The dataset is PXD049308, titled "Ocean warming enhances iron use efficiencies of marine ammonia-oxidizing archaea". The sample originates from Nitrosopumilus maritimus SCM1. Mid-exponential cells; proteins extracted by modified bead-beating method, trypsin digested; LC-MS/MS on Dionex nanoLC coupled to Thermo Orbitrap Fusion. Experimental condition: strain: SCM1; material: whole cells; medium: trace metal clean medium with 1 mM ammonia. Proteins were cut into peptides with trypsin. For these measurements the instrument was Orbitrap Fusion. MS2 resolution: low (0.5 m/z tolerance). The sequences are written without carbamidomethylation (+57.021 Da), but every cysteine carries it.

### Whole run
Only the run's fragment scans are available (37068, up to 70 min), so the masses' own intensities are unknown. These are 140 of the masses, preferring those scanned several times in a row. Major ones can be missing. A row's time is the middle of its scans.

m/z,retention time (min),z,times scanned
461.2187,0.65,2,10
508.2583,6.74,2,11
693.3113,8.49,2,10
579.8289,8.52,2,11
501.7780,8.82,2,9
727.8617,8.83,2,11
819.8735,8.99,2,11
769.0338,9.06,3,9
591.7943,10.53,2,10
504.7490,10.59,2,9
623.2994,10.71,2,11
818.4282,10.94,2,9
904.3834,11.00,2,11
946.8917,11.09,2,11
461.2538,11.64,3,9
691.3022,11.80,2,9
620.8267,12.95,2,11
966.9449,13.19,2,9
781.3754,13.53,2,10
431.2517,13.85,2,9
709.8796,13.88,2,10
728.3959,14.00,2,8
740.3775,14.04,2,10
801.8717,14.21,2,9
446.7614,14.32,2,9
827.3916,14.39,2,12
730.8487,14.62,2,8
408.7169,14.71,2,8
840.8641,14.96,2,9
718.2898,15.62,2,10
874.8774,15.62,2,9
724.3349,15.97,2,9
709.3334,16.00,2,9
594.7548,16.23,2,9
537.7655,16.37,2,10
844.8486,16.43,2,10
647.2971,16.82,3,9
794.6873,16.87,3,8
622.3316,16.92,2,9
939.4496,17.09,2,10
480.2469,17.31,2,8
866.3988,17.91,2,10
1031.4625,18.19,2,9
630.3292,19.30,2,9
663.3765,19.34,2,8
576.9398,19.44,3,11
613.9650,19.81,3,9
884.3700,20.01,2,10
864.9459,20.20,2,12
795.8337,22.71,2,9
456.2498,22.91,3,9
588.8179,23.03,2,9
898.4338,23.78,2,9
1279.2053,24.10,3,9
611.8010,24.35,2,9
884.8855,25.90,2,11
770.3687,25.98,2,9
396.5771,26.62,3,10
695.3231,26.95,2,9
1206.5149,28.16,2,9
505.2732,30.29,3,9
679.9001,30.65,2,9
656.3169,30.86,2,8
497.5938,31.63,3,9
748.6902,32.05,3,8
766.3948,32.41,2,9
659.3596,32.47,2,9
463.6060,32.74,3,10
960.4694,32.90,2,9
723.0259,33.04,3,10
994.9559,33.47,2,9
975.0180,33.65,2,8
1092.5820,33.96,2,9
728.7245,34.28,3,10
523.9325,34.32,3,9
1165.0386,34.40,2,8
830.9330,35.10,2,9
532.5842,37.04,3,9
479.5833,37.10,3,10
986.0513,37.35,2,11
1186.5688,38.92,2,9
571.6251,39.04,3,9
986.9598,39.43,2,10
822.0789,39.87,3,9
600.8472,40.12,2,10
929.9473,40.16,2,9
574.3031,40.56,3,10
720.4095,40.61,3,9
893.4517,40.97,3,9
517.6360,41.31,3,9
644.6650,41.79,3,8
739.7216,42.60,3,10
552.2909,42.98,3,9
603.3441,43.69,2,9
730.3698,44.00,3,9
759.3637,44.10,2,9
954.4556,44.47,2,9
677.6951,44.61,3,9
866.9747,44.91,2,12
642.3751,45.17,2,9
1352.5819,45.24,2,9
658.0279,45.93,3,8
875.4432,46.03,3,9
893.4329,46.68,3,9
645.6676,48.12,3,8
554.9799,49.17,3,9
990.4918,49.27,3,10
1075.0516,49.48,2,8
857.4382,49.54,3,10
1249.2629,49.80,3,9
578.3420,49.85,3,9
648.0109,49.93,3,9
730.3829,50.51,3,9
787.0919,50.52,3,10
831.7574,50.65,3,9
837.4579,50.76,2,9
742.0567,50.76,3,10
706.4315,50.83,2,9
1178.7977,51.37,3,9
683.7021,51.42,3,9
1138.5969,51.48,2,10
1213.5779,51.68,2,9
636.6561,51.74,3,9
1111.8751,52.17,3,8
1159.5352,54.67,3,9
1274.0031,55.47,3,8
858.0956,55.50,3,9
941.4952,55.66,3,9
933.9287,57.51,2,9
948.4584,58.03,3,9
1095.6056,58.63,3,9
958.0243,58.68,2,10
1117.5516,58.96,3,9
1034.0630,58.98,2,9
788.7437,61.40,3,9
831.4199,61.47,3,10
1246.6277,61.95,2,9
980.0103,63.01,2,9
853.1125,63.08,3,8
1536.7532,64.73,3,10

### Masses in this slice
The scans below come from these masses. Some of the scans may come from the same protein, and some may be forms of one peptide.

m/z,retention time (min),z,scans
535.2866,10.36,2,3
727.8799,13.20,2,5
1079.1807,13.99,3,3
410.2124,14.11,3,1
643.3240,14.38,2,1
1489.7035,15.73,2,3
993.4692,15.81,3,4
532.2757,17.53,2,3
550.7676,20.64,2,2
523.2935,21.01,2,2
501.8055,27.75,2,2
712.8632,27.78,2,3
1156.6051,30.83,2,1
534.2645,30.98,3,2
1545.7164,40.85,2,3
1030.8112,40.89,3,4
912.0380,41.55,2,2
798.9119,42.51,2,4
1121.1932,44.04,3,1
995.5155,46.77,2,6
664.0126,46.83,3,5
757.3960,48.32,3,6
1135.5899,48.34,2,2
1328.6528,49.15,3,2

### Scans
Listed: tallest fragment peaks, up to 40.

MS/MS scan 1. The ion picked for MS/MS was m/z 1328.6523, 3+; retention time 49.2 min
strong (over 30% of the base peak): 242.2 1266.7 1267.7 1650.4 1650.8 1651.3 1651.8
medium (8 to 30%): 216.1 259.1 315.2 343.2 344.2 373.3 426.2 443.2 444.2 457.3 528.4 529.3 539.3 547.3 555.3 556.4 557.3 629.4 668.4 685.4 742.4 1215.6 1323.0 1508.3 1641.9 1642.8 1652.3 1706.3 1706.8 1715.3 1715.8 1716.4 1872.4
Possible sequences:
- IQTNVEPSTGSQLFESEEHDIAFSAPAGWLLQQPEK (confidence 90%)
Protein: peptidylprolyl isomerase (Nmar_0007, A9A4Z8)
Fragment ions: 373.3: y3+ | 629.4: y5+ | 742.4: y6+ | 1266.7: y11+ | 1642.8: y15+ | 1650.4: y30++ | 1715.3: y31++ | 1872.4: y34++ | 242.2: b2+ | 343.2: b3+ | 457.3: b4+ | 556.4: b5+ | 685.4: b6+ | 259.1: y2-NH3+ | 539.3: b5-NH3+ | 668.4: b6-NH3+ | 528.4: a5+ | 315.2: a3+ or y5++ | 1323.0: precursor-H2O+++ | 1267.7: y11+ isotope

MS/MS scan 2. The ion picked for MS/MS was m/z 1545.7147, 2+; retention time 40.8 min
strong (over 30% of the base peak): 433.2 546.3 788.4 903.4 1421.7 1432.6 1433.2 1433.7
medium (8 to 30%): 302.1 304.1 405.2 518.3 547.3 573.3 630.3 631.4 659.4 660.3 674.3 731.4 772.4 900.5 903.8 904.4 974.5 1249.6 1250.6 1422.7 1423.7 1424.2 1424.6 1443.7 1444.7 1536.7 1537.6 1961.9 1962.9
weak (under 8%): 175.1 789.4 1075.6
Possible sequences:
- IIPGFMIQGGDPNTIDGDSSTWGTGGPDER (confidence 99%)
Protein: peptidylprolyl isomerase (Nmar_0007, A9A4Z8)
Fragment ions: 175.1: y1+ | 304.1: y2+ | 573.3: y5+ | 630.3: y6+ | 731.4: y7+ | 788.4: y8+ | 974.5: y9+ | 1075.6: y10+ | 1249.6: y12+ | 1421.7: y14+ | 1536.7: y15+ | 1961.9: y19+ | 1432.6: y28++ | 659.4: b6+ | 772.4: b7+ | 900.5: b8+ | 1423.7: b14-H2O+ or y28-H2O++ | 631.4: y6+ isotope | 660.3: b6+ isotope | 789.4: y8+ isotope | 1250.6: y12+ isotope | 1422.7: y14+ isotope | 1537.6: y15+ isotope | 1962.9: y19+ isotope

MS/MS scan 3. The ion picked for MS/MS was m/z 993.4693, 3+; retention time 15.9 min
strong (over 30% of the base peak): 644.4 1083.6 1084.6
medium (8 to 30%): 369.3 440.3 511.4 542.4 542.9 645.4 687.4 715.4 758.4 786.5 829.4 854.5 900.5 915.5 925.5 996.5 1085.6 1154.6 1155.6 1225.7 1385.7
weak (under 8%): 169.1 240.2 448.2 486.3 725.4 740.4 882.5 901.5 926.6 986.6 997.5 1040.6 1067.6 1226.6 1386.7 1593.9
Possible sequences:
- SSSDAPAAAAAPTTDAPAAEAAPAEAAPAAEEK (confidence 90%)
Protein: Small ribosomal subunit protein uS13 (rps13, A9A437)
Fragment ions: 644.4: y6+ | 715.4: y7+ | 786.5: y8+ | 915.5: y9+ | 986.6: y10+ | 1083.6: y11+ | 542.4: y11++ | 1154.6: y12+ | 1225.7: y13+ | 1593.9: y17+ | 448.2: b5+ | 687.4: b8+ | 758.4: b9+ | 829.4: b10+ | 900.5: b11+ | 1385.7: b16+ | 882.5: b11-H2O+ | 645.4: y6+ isotope | 901.5: b11+ isotope | 1084.6: y11+ isotope | 1155.6: y12+ isotope | 1226.6: y13+ isotope | 1386.7: b16+ isotope

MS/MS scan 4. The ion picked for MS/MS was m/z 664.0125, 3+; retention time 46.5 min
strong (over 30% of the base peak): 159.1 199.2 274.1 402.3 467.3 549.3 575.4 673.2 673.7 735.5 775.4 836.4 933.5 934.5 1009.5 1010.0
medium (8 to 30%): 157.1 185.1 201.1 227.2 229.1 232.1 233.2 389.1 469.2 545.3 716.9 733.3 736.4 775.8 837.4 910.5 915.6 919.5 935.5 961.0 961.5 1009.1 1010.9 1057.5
Possible sequences:
- LITNPAEGNFPTWFLNR (confidence 90%)
Protein: Small ribosomal subunit protein uS13 (rps13, A9A437)
Fragment ions: 402.3: y3+ | 549.3: y4+ | 735.5: y5+ | 836.4: y6+ | 933.5: y7+ | 467.3: y7++ | 227.2: b2+ | 910.5: b9+ | 1057.5: b10+ | 157.1: y1-H2O+ | 915.6: y7-H2O+ | 199.2: a2+ | 159.1: imm(W) | 736.4: y5+ isotope | 837.4: y6+ isotope | 934.5: y7+ isotope

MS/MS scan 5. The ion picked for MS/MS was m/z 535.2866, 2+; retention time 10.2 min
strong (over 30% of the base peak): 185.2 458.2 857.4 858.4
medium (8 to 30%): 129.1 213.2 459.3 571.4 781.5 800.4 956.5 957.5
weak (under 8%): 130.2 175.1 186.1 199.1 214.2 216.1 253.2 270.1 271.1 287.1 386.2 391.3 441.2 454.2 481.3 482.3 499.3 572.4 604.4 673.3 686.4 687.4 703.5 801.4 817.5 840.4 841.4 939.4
Possible sequences:
- IVGNDIPGER (confidence 99%)
Protein: Small ribosomal subunit protein uS13 (rps13, A9A437)
Fragment ions: 175.1: y1+ | 458.2: y4+ | 571.4: y5+ | 686.4: y6+ | 800.4: y7+ | 857.4: y8+ | 956.5: y9+ | 213.2: b2+ | 270.1: b3+ | 499.3: b5+ | 287.1: y2-NH3+ | 441.2: y4-NH3+ | 840.4: y8-NH3+ | 939.4: y9-NH3+ | 253.2: b3-NH3+ | 481.3: b5-H2O+ | 482.3: b5-NH3+ | 185.2: a2+ | 459.3: y4+ isotope | 572.4: y5+ isotope | 687.4: y6+ isotope | 801.4: y7+ isotope | 841.4: y8-NH3+ isotope | 858.4: y8+ isotope | 957.5: y9+ isotope

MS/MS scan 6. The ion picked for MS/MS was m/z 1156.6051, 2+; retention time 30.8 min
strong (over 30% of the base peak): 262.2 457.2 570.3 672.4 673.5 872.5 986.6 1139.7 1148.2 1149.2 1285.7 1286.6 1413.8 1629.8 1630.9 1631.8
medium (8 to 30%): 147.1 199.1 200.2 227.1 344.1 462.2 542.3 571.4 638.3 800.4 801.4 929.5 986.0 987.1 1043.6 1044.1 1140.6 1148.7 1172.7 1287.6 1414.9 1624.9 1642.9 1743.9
Possible sequences:
- IIDDIISEKNEELQPLAESR (confidence 99%)
Protein: peptidylprolyl isomerase (Nmar_0007, A9A4Z8)
Fragment ions: 262.2: y2+ | 462.2: y4+ | 672.4: y6+ | 800.4: y7+ | 1285.7: y11+ | 1413.8: y12+ | 1629.8: y14+ | 986.0: y17++ | 1043.6: y18++ | 227.1: b2+ | 457.2: b4+ | 570.3: b5+ | 199.1: a2+ | 542.3: a5+ | 571.4: b5+ isotope | 673.5: y6+ isotope | 1414.9: y12+ isotope

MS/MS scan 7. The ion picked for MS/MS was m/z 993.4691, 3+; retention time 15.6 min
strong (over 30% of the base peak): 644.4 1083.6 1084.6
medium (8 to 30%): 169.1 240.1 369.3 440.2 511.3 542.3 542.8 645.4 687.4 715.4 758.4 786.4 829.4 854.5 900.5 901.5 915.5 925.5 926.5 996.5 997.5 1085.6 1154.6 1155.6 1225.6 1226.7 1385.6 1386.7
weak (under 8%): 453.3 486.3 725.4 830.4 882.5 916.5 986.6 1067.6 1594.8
The same precursor as scan 3 and at about the same time. Shared peaks include that scan's y7+, y8+, y9+, y10+, y11+, y11++, y12+ and y13+.
Possible sequences:
- SSSDAPAAAAAPTTDAPAAEAAPAEAAPAAEEK (confidence 90%)
Protein: Small ribosomal subunit protein uS13 (rps13, A9A437)
Fragment ions: 644.4: y6+ | 715.4: y7+ | 786.4: y8+ | 915.5: y9+ | 986.6: y10+ | 1083.6: y11+ | 542.3: y11++ | 1154.6: y12+ | 1225.6: y13+ | 687.4: b8+ | 758.4: b9+ | 829.4: b10+ | 900.5: b11+ | 1385.6: b16+ | 882.5: b11-H2O+ | 645.4: y6+ isotope | 830.4: b10+ isotope | 901.5: b11+ isotope | 916.5: y9+ isotope | 1084.6: y11+ isotope | 1155.6: y12+ isotope | 1226.7: y13+ isotope | 1386.7: b16+ isotope

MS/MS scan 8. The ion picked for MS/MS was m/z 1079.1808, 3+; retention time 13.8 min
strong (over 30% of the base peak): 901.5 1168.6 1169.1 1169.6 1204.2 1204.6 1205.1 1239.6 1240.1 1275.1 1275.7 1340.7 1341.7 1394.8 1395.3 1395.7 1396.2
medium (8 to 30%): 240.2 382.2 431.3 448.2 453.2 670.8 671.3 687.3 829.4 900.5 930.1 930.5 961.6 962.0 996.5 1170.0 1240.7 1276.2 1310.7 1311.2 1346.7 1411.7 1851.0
Compared with scan 3, the neutral mass is about 257.13 Da heavier. Recurring here: scan 3's b5+, b8+, b10+ and b11+. Moved by the same mass, divided by the ion's charge: scan 3's y6+ to 901.5 (y8+ here), y11+ to 1340.7 (y13+ here), y11++ to 670.8 (y13++ here), y12+ to 1411.7 (y14+ here), y17+ to 1851.0 (y19+ here).
Possible sequences:
- SSSDAPAAAAAPTTDAPAAEAAPAEAAPAAEEKKE (confidence 90%)
Protein: Small ribosomal subunit protein uS13 (rps13, A9A437)
Fragment ions: 901.5: y8+ | 1340.7: y13+ | 670.8: y13++ | 1411.7: y14+ | 1851.0: y19+ | 961.6: y20++ | 1204.2: y25++ | 1239.6: y26++ | 1275.1: y27++ | 1310.7: y28++ | 1394.8: y30++ | 930.1: y30+++ | 448.2: b5+ | 687.3: b8+ | 829.4: b10+ | 900.5: b11+ | 1341.7: y13+ isotope

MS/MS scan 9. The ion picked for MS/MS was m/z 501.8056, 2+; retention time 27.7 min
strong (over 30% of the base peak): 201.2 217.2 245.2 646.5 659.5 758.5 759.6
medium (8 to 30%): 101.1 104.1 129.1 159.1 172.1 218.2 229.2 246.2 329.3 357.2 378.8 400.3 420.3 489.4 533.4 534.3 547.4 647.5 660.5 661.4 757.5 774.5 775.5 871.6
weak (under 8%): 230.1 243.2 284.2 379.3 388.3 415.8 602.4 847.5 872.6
Possible sequences:
- MLVGLTQIK (confidence 99%)
Protein: Small ribosomal subunit protein uS13 (rps13, A9A437)
Fragment ions: 388.3: y3+ | 489.4: y4+ | 602.4: y5+ | 659.5: y6+ | 758.5: y7+ | 871.6: y8+ | 245.2: b2+ | 129.1: y1-H2O+ | 243.2: y2-NH3+ | 217.2: a2+ | 660.5: y6+ isotope | 759.6: y7+ isotope | 872.6: y8+ isotope

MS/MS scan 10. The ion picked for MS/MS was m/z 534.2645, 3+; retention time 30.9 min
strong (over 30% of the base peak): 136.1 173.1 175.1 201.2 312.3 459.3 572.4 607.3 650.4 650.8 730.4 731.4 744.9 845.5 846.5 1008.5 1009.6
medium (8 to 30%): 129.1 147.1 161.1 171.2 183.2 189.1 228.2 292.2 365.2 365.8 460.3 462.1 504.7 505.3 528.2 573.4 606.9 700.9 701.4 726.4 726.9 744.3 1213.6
Possible sequences:
- LSTSGFYDGTLFHR (confidence 99%)
Protein: peptidylprolyl isomerase (Nmar_0007, A9A4Z8)
Fragment ions: 175.1: y1+ | 312.3: y2+ | 459.3: y3+ | 572.4: y4+ | 730.4: y6+ | 365.8: y6++ | 845.5: y7+ | 1008.5: y8+ | 504.7: y8++ | 606.9: y10++ | 650.4: y11++ | 700.9: y12++ | 744.3: y13++ | 201.2: b2+ | 183.2: b2-H2O+ | 173.1: a2+ | 528.2: precursor-H2O+++ | 136.1: imm(Y) | 460.3: y3+ isotope | 573.4: y4+ isotope | 731.4: y6+ isotope | 846.5: y7+ isotope | 1009.6: y8+ isotope

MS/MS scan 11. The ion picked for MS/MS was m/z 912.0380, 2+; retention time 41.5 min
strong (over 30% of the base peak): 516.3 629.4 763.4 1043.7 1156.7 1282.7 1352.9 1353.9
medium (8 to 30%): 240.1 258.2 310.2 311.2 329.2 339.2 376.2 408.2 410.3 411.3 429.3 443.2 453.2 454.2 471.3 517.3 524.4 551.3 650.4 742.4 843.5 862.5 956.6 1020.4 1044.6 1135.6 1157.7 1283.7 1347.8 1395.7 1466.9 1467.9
Possible sequences:
- VGTVNPVISLTILPTNGK (confidence 99%)
Protein: peptidylprolyl isomerase (Nmar_0007, A9A4Z8)
Fragment ions: 516.3: y5+ | 629.4: y6+ | 742.4: y7+ | 843.5: y8+ | 956.6: y9+ | 1043.7: y10+ | 1156.7: y11+ | 1352.9: y13+ | 1466.9: y14+ | 862.5: y17++ | 258.2: b3+ | 471.3: b5+ | 240.1: b3-H2O+ | 339.2: b4-H2O+ | 453.2: b5-H2O+ | 454.2: b5-NH3+ | 551.3: b6-NH3+ | 650.4: b7-NH3+ | 763.4: b8-NH3+ | 329.2: a4+ | 443.2: a5+ | 517.3: y5+ isotope | 1044.6: y10+ isotope | 1157.7: y11+ isotope | 1353.9: y13+ isotope | 1467.9: y14+ isotope

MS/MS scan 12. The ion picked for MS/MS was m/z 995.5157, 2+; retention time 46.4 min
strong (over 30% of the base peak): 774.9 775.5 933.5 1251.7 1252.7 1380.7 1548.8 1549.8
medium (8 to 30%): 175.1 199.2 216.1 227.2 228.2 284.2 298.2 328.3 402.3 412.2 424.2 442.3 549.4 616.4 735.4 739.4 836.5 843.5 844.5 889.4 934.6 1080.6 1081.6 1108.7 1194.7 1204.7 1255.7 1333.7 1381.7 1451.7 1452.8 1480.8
The same neutral mass as scan 4, in a different charge state and at about the same time. Shared peaks include that scan's b2+, y3+, y4+, y5+, y6+ and y7+.
Possible sequences:
- LITNPAEGNFPTWFLNR (confidence 99%)
Protein: Small ribosomal subunit protein uS13 (rps13, A9A437)
Fragment ions: 175.1: y1+ | 402.3: y3+ | 549.4: y4+ | 735.4: y5+ | 836.5: y6+ | 933.5: y7+ | 1080.6: y8+ | 1194.7: y9+ | 1251.7: y10+ | 1380.7: y11+ | 1451.7: y12+ | 1548.8: y13+ | 774.9: y13++ | 227.2: b2+ | 328.3: b3+ | 442.3: b4+ | 739.4: b7+ | 1255.7: b12+ | 424.2: b4-H2O+ | 199.2: a2+ | 934.6: y7+ isotope | 1081.6: y8+ isotope | 1252.7: y10+ isotope | 1381.7: y11+ isotope | 1452.8: y12+ isotope | 1549.8: y13+ isotope

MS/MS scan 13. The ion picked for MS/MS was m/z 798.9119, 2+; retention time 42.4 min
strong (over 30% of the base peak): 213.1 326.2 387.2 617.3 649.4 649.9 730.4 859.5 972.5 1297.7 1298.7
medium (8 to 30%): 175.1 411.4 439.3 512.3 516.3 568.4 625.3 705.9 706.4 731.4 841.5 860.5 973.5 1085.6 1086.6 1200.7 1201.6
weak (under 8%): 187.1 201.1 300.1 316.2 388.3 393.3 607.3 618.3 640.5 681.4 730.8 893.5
Possible sequences:
- ADIPDLIELTEPDR (confidence 99%)
Protein: peptidylprolyl isomerase (Nmar_0007, A9A4Z8)
Fragment ions: 175.1: y1+ | 387.2: y3+ | 516.3: y4+ | 617.3: y5+ | 730.4: y6+ | 859.5: y7+ | 972.5: y8+ | 1085.6: y9+ | 1200.7: y10+ | 1297.7: y11+ | 649.4: y11++ | 705.9: y12++ | 187.1: b2+ | 300.1: b3+ | 512.3: b5+ | 625.3: b6+ | 841.5: y7-H2O+ | 640.5: y11-H2O++ | 607.3: b6-H2O+ | 388.3: y3+ isotope | 618.3: y5+ isotope | 860.5: y7+ isotope | 973.5: y8+ isotope | 1086.6: y9+ isotope | 1201.6: y10+ isotope | 1298.7: y11+ isotope

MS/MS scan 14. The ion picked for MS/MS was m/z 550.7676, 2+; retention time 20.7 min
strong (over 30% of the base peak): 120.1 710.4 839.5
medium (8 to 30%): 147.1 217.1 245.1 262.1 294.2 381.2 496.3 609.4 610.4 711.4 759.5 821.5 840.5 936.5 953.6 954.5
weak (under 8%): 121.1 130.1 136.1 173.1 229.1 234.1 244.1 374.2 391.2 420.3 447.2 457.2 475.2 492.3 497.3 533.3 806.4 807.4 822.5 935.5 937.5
Possible sequences:
- FNETIDSFK (confidence 99%)
Protein: peptidylprolyl isomerase (Nmar_0007, A9A4Z8)
Fragment ions: 147.1: y1+ | 294.2: y2+ | 381.2: y3+ | 496.3: y4+ | 609.4: y5+ | 710.4: y6+ | 839.5: y7+ | 420.3: y7++ | 953.6: y8+ | 262.1: b2+ | 391.2: b3+ | 492.3: b4+ | 807.4: b7+ | 130.1: y1-NH3+ | 821.5: y7-H2O+ | 935.5: y8-H2O+ | 244.1: b2-H2O+ | 245.1: b2-NH3+ | 374.2: b3-NH3+ | 475.2: b4-NH3+ | 234.1: a2+ | 936.5: b8-H2O+ or y8-NH3+ | 497.3: y4+ isotope | 610.4: y5+ isotope | 711.4: y6+ isotope | 840.5: y7+ isotope

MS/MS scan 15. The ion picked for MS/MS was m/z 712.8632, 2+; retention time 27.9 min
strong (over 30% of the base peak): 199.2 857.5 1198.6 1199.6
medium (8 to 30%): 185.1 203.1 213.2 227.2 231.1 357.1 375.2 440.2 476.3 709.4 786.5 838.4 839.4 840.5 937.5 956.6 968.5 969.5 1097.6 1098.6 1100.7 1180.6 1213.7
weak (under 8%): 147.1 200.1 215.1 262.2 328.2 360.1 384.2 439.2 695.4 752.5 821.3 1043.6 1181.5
Possible sequences:
- IITEESFETLDK (confidence 99%)
Protein: peptidylprolyl isomerase (Nmar_0007, A9A4Z8)
Fragment ions: 147.1: y1+ | 262.2: y2+ | 375.2: y3+ | 476.3: y4+ | 752.5: y6+ | 839.4: y7+ | 968.5: y8+ | 1097.6: y9+ | 1198.6: y10+ | 227.2: b2+ | 328.2: b3+ | 821.3: y7-H2O+ | 1180.6: y10-H2O+ | 439.2: b4-H2O+ | 199.2: a2+ | 840.5: y7+ isotope | 969.5: y8+ isotope | 1199.6: y10+ isotope

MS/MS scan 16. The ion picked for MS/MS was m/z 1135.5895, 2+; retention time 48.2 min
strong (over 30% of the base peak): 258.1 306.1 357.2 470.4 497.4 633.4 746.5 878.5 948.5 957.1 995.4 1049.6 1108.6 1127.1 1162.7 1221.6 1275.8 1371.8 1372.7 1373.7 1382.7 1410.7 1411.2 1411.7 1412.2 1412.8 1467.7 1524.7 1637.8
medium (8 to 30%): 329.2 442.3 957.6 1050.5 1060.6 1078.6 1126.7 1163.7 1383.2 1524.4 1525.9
Possible sequences:
- DIETGNDLHLLTSDIPFTLR (confidence 90%)
Protein: Small ribosomal subunit protein uS13 (rps13, A9A437)
Fragment ions: 633.4: y5+ | 746.5: y6+ | 948.5: y8+ | 1049.6: y9+ | 1162.7: y10+ | 1275.8: y11+ | 1412.8: y12+ | 1525.9: y13+ | 957.1: y17++ | 995.4: b9+ | 1108.6: b10+ | 1221.6: b11+ | 1524.7: b14+ | 1637.8: b15+ | 1126.7: precursor-H2O++ | 1050.5: y9+ isotope | 1163.7: y10+ isotope

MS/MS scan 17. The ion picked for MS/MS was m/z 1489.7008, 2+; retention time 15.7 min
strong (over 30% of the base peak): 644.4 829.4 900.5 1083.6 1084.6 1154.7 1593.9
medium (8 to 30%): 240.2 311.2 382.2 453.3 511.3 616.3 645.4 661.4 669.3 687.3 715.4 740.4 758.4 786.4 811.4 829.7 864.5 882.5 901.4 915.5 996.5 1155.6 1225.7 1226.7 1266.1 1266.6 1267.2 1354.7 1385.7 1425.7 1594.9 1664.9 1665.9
The same neutral mass as scan 3, at another charge and at about the same time. Shared peaks include that scan's y6+, y7+, y8+, y9+, y11+, y12+, y13+ and y17+.
Possible sequences:
- SSSDAPAAAAAPTTDAPAAEAAPAEAAPAAEEK (confidence 99%)
Protein: Small ribosomal subunit protein uS13 (rps13, A9A437)
Fragment ions: 644.4: y6+ | 715.4: y7+ | 786.4: y8+ | 915.5: y9+ | 1083.6: y11+ | 1154.7: y12+ | 1225.7: y13+ | 1354.7: y14+ | 1425.7: y15+ | 1593.9: y17+ | 1664.9: y18+ | 1266.1: y28++ | 616.3: b7+ | 687.3: b8+ | 758.4: b9+ | 829.4: b10+ | 900.5: b11+ | 1385.7: b16+ | 669.3: b8-H2O+ | 740.4: b9-H2O+ | 811.4: b10-H2O+ | 882.5: b11-H2O+ | 645.4: y6+ isotope | 901.4: b11+ isotope | 1084.6: y11+ isotope | 1155.6: y12+ isotope | 1226.7: y13+ isotope | 1594.9: y17+ isotope | 1665.9: y18+ isotope

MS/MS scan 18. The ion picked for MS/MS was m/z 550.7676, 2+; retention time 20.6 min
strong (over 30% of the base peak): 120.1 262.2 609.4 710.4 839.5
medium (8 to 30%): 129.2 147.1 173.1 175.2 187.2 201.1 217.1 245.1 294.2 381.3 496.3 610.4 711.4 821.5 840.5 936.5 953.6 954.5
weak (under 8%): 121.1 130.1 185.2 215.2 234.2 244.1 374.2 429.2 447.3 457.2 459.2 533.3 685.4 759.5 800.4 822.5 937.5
The same precursor as scan 14 and at about the same time. Recurring here: scan 14's y1+, y2+, y3+, y4+, y5+, y6+, y7+ and y8+.
Possible sequences:
- FNETIDSFK (confidence 99%)
Protein: peptidylprolyl isomerase (Nmar_0007, A9A4Z8)
Fragment ions: 147.1: y1+ | 294.2: y2+ | 381.3: y3+ | 496.3: y4+ | 609.4: y5+ | 710.4: y6+ | 839.5: y7+ | 953.6: y8+ | 262.2: b2+ | 129.2: y1-H2O+ | 821.5: y7-H2O+ | 244.1: b2-H2O+ | 245.1: b2-NH3+ | 374.2: b3-NH3+ | 234.2: a2+ | 936.5: b8-H2O+ or y8-NH3+ | 610.4: y5+ isotope | 711.4: y6+ isotope | 840.5: y7+ isotope

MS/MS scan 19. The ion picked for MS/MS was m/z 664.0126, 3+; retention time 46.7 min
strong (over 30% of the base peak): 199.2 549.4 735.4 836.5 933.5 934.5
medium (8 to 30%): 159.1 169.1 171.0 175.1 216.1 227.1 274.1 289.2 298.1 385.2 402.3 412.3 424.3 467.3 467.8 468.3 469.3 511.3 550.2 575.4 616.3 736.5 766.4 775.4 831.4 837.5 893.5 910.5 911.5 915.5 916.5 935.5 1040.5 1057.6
The same precursor as scan 4 and at about the same time. Shared peaks include that scan's b9+, b10+, y3+, y4+, y5+, y6+, y7+ and y7++.
Possible sequences:
- LITNPAEGNFPTWFLNR (confidence 99%)
Protein: Small ribosomal subunit protein uS13 (rps13, A9A437)
Fragment ions: 175.1: y1+ | 289.2: y2+ | 402.3: y3+ | 549.4: y4+ | 735.4: y5+ | 836.5: y6+ | 933.5: y7+ | 467.3: y7++ | 227.1: b2+ | 910.5: b9+ | 1057.6: b10+ | 915.5: y7-H2O+ | 424.3: b4-H2O+ | 893.5: b9-NH3+ | 1040.5: b10-NH3+ | 199.2: a2+ | 159.1: imm(W) | 550.2: y4+ isotope | 736.5: y5+ isotope | 837.5: y6+ isotope | 934.5: y7+ isotope

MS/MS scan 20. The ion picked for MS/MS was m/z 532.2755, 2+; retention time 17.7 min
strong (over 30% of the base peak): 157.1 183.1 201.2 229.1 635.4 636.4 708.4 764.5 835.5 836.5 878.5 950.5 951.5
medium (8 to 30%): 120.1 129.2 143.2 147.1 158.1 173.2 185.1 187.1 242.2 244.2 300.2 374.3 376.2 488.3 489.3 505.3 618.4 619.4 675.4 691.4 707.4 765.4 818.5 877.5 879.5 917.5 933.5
Possible sequences:
- LDAEFNNIK (confidence 99%)
Protein: peptidylprolyl isomerase (Nmar_0007, A9A4Z8)
Fragment ions: 147.1: y1+ | 374.3: y3+ | 488.3: y4+ | 635.4: y5+ | 764.5: y6+ | 835.5: y7+ | 950.5: y8+ | 229.1: b2+ | 300.2: b3+ | 917.5: b8+ | 129.2: y1-H2O+ | 242.2: y2-H2O+ | 618.4: y5-NH3+ | 818.5: y7-NH3+ | 933.5: y8-NH3+ | 201.2: a2+ | 120.1: imm(F) | 489.3: y4+ isotope | 636.4: y5+ isotope | 765.4: y6+ isotope | 836.5: y7+ isotope | 951.5: y8+ isotope

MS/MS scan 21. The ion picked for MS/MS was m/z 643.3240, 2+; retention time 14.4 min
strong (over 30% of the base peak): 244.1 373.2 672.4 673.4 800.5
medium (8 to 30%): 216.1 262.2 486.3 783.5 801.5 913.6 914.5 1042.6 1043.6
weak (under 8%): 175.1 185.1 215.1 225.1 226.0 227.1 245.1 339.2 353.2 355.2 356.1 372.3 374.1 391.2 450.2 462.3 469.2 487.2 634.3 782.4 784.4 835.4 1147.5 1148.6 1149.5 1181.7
Compared with scan 6, the neutral mass is about 1026.56 Da lighter. Recurring here: that scan's y2+, y4+, y6+ and y7+.
Possible sequences:
- NEELQPLAESR (confidence 99%)
Protein: peptidylprolyl isomerase (Nmar_0007, A9A4Z8)
Fragment ions: 175.1: y1+ | 262.2: y2+ | 391.2: y3+ | 462.3: y4+ | 672.4: y6+ | 800.5: y7+ | 913.6: y8+ | 1042.6: y9+ | 244.1: b2+ | 373.2: b3+ | 486.3: b4+ | 782.4: y7-H2O+ | 783.5: y7-NH3+ | 226.0: b2-H2O+ | 355.2: b3-H2O+ | 356.1: b3-NH3+ | 469.2: b4-NH3+ | 216.1: a2+ | 634.3: precursor-H2O++ | 487.2: b4+ isotope | 673.4: y6+ isotope | 784.4: y7-NH3+ isotope | 801.5: y7+ isotope | 914.5: y8+ isotope | 1043.6: y9+ isotope

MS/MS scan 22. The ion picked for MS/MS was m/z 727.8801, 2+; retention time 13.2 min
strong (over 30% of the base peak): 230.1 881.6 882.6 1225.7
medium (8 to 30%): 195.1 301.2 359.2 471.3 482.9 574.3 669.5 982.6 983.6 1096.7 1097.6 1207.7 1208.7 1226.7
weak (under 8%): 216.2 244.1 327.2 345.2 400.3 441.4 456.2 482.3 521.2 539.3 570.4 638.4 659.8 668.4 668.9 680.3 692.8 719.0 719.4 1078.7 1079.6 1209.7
Possible sequences:
- TQENTPDVVAVGPK (confidence 99%)
Protein: peptidylprolyl isomerase (Nmar_0007, A9A4Z8)
Fragment ions: 244.1: y2+ | 301.2: y3+ | 400.3: y4+ | 471.3: y5+ | 570.4: y6+ | 669.5: y7+ | 881.6: y9+ | 441.4: y9++ | 982.6: y10+ | 1096.7: y11+ | 1225.7: y12+ | 230.1: b2+ | 359.2: b3+ | 574.3: b5+ | 482.9: y10-H2O++ | 1078.7: y11-H2O+ | 1207.7: y12-H2O+ | 668.4: y13-H2O++ | 456.2: b4-NH3+ | 719.0: precursor-H2O++ | 882.6: y9+ isotope | 983.6: y10+ isotope | 1097.6: y11+ isotope | 1226.7: y12+ isotope

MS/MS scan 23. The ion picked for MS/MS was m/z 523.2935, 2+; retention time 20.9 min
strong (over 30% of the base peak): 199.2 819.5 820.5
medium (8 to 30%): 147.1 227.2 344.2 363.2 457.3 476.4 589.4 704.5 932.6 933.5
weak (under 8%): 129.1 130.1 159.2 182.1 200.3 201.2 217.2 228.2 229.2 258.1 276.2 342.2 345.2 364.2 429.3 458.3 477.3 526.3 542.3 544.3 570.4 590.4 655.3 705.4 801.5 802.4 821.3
Compared with scan 6, this peptide measures about 1266.62 Da lighter. The peaks in common include scan 6's b2+, b4+ and b5+. Shifted by that mass: scan 6's y12+ to 147.1 (y1+ here), y14+ to 363.2 (y3+ here).
Possible sequences:
- IIDDIISEK (confidence 99%)
Protein: peptidylprolyl isomerase (Nmar_0007, A9A4Z8)
Fragment ions: 147.1: y1+ | 276.2: y2+ | 363.2: y3+ | 476.4: y4+ | 589.4: y5+ | 704.5: y6+ | 819.5: y7+ | 932.6: y8+ | 227.2: b2+ | 342.2: b3+ | 457.3: b4+ | 570.4: b5+ | 129.1: y1-H2O+ | 130.1: y1-NH3+ | 258.1: y2-H2O+ | 801.5: y7-H2O+ | 199.2: a2+ | 429.3: a4+ | 542.3: a5+ | 364.2: y3+ isotope | 477.3: y4+ isotope | 590.4: y5+ isotope | 705.4: y6+ isotope | 820.5: y7+ isotope | 933.5: y8+ isotope

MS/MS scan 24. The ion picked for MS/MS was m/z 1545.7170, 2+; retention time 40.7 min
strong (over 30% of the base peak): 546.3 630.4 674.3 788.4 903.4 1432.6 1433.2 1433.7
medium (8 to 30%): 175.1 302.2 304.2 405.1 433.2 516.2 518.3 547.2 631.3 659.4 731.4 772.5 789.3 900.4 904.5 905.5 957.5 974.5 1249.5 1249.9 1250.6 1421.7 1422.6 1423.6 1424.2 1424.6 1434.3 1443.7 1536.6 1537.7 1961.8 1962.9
Same precursor as scan 2 and at about the same time. Shared peaks include scan 2's y7+, y8+, y9+, y12+, y14+, y15+, y19+ and y28++.
Possible sequences:
- IIPGFMIQGGDPNTIDGDSSTWGTGGPDER (confidence 99%)
Protein: peptidylprolyl isomerase (Nmar_0007, A9A4Z8)
Fragment ions: 175.1: y1+ | 304.2: y2+ | 516.2: y4+ | 630.4: y6+ | 731.4: y7+ | 788.4: y8+ | 974.5: y9+ | 1249.5: y12+ | 1421.7: y14+ | 1536.6: y15+ | 1961.8: y19+ | 1432.6: y28++ | 659.4: b6+ | 772.5: b7+ | 900.4: b8+ | 957.5: b9+ | 1424.6: b14-NH3+ | 631.3: y6+ isotope | 789.3: y8+ isotope | 1422.6: y14+ isotope | 1962.9: y19+ isotope

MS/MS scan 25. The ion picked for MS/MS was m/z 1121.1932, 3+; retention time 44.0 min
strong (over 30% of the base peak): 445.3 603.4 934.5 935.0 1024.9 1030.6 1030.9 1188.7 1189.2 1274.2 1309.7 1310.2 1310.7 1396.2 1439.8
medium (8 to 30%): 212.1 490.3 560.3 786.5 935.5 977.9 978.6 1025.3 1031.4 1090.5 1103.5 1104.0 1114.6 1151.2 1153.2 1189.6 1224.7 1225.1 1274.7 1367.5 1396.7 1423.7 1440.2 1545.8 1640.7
Possible sequences:
- SADPNSGGSQFFIVHQNSNFLDEQYTVFGR (confidence 60%)
- other (confidence 40%)
Protein: peptidylprolyl isomerase (Nmar_0007, A9A4Z8), if the peptide is right
Fragment ions: 1114.6: y9+ | 977.9: y16++ | 1367.5: y23++ | 1030.6: y27+++ or b11-H2O+

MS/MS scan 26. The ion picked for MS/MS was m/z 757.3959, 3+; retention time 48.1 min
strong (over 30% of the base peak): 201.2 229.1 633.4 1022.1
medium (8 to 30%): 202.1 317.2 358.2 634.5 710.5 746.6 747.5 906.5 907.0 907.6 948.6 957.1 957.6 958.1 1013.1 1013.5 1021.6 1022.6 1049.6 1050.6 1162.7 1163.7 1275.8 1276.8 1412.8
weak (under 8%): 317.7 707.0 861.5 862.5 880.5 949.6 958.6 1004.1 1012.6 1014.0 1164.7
Same neutral mass as scan 16, in a different charge state and at about the same time. The peaks in common include scan 16's y5+, y6+, y8+, y9+, y10+, y11+, y12+ and y17++.
Possible sequences:
- DIETGNDLHLLTSDIPFTLR (confidence 99%)
Protein: Small ribosomal subunit protein uS13 (rps13, A9A437)
Fragment ions: 633.4: y5+ | 317.2: y5++ | 746.6: y6+ | 861.5: y7+ | 948.6: y8+ | 1049.6: y9+ | 1162.7: y10+ | 1275.8: y11+ | 1412.8: y12+ | 707.0: y12++ | 906.5: y16++ | 957.1: y17++ | 1021.6: y18++ | 229.1: b2+ | 358.2: b3+ | 1012.6: y18-H2O++ | 201.2: a2+ | 634.5: y5+ isotope | 747.5: y6+ isotope | 949.6: y8+ isotope | 1050.6: y9+ isotope | 1163.7: y10+ isotope

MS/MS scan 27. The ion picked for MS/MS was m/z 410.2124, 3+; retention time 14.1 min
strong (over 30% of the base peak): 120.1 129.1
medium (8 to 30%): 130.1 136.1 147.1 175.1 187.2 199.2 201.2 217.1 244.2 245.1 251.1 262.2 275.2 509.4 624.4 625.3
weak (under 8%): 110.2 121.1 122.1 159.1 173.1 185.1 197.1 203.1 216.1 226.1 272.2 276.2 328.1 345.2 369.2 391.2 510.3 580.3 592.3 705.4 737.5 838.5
Compared with scan 14, this peptide measures about 128.09 Da heavier. Recurring here: scan 14's b2+, b3+ and y1+. Moved by the same mass: that scan's y3+ to 509.4 (y4+ here), y4+ to 624.4 (y5+ here), y5+ to 737.5 (y6+ here), y6+ to 838.5 (y7+ here).
Possible sequences:
- FNETIDSFKK (confidence 99%)
Protein: peptidylprolyl isomerase (Nmar_0007, A9A4Z8)
Fragment ions: 147.1: y1+ | 275.2: y2+ | 509.4: y4+ | 624.4: y5+ | 737.5: y6+ | 369.2: y6++ | 838.5: y7+ | 262.2: b2+ | 391.2: b3+ | 129.1: y1-H2O+ | 244.2: b2-H2O+ | 120.1: imm(F)

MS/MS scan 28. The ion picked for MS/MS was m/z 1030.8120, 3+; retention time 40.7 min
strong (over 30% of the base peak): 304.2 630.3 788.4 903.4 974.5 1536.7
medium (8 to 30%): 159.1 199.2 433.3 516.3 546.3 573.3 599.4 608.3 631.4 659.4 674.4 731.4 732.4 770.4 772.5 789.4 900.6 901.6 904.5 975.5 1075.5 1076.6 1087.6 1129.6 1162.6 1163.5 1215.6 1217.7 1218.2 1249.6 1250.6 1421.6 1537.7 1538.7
Same neutral mass as scan 2, at another charge and at about the same time. Shared peaks include that scan's y6+, y7+, y8+, y9+, y10+, y12+, y14+ and y15+.
Possible sequences:
- IIPGFMIQGGDPNTIDGDSSTWGTGGPDER (confidence 99%)
Protein: peptidylprolyl isomerase (Nmar_0007, A9A4Z8)
Fragment ions: 304.2: y2+ | 516.3: y4+ | 573.3: y5+ | 630.3: y6+ | 731.4: y7+ | 788.4: y8+ | 974.5: y9+ | 1075.5: y10+ | 1162.6: y11+ | 1249.6: y12+ | 1421.6: y14+ | 1536.7: y15+ | 659.4: b6+ | 772.5: b7+ | 900.6: b8+ | 1129.6: b11+ | 770.4: y8-H2O+ | 199.2: a2+ | 159.1: imm(W) | 631.4: y6+ isotope | 732.4: y7+ isotope | 789.4: y8+ isotope | 901.6: b8+ isotope | 975.5: y9+ isotope | 1076.6: y10+ isotope | 1163.5: y11+ isotope | 1250.6: y12+ isotope | 1537.7: y15+ isotope

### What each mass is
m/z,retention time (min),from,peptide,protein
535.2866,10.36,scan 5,IVGNDIPGER,rps13
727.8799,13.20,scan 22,TQENTPDVVAVGPK,peptidylprolyl isomerase (A9A4Z8)
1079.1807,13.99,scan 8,SSSDAPAAAAAPTTDAPAAEAAPAEAAPAAEEKKE,rps13
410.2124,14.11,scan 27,FNETIDSFKK,peptidylprolyl isomerase (A9A4Z8)
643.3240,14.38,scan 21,NEELQPLAESR,peptidylprolyl isomerase (A9A4Z8)
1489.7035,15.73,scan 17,SSSDAPAAAAAPTTDAPAAEAAPAEAAPAAEEK,rps13
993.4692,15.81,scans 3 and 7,SSSDAPAAAAAPTTDAPAAEAAPAEAAPAAEEK,rps13
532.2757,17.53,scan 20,LDAEFNNIK,peptidylprolyl isomerase (A9A4Z8)
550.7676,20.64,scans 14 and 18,FNETIDSFK,peptidylprolyl isomerase (A9A4Z8)
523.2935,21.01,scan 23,IIDDIISEK,peptidylprolyl isomerase (A9A4Z8)
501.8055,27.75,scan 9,MLVGLTQIK,rps13
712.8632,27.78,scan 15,IITEESFETLDK,peptidylprolyl isomerase (A9A4Z8)
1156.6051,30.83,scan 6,IIDDIISEKNEELQPLAESR,peptidylprolyl isomerase (A9A4Z8)
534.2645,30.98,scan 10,LSTSGFYDGTLFHR,peptidylprolyl isomerase (A9A4Z8)
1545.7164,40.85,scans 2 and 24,IIPGFMIQGGDPNTIDGDSSTWGTGGPDER,peptidylprolyl isomerase (A9A4Z8)
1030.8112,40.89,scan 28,IIPGFMIQGGDPNTIDGDSSTWGTGGPDER,peptidylprolyl isomerase (A9A4Z8)
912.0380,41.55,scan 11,VGTVNPVISLTILPTNGK,peptidylprolyl isomerase (A9A4Z8)
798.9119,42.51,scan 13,ADIPDLIELTEPDR,peptidylprolyl isomerase (A9A4Z8)
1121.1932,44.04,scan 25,SADPNSGGSQFFIVHQNSNFLDEQYTVFGR (uncertain),"peptidylprolyl isomerase (A9A4Z8), if the peptide is right"
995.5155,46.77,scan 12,LITNPAEGNFPTWFLNR,rps13
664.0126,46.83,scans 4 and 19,LITNPAEGNFPTWFLNR,rps13
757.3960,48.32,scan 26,DIETGNDLHLLTSDIPFTLR,rps13
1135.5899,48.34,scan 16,DIETGNDLHLLTSDIPFTLR,rps13
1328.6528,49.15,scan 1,IQTNVEPSTGSQLFESEEHDIAFSAPAGWLLQQPEK,peptidylprolyl isomerase (A9A4Z8)

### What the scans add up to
- Scans 1, 2, 6, 10, 11, 13, 14, 15, 18, 20, 21, 22, 23, 24, 27 and 28: 13 peptides of peptidylprolyl isomerase (Nmar_0007, A9A4Z8). These scans cover residues 66-118, 159-170, 199-300 and 367-376 of its 509 residues. Scan 25 may belong here too.
- Scans 3, 4, 5, 7, 8, 9, 12, 16, 17, 19 and 26: 6 peptides of Small ribosomal subunit protein uS13 (rps13, A9A437). These scans cover residues 15-24, 26-34, 70-86, 89-108 and 160-194 of its 194 residues.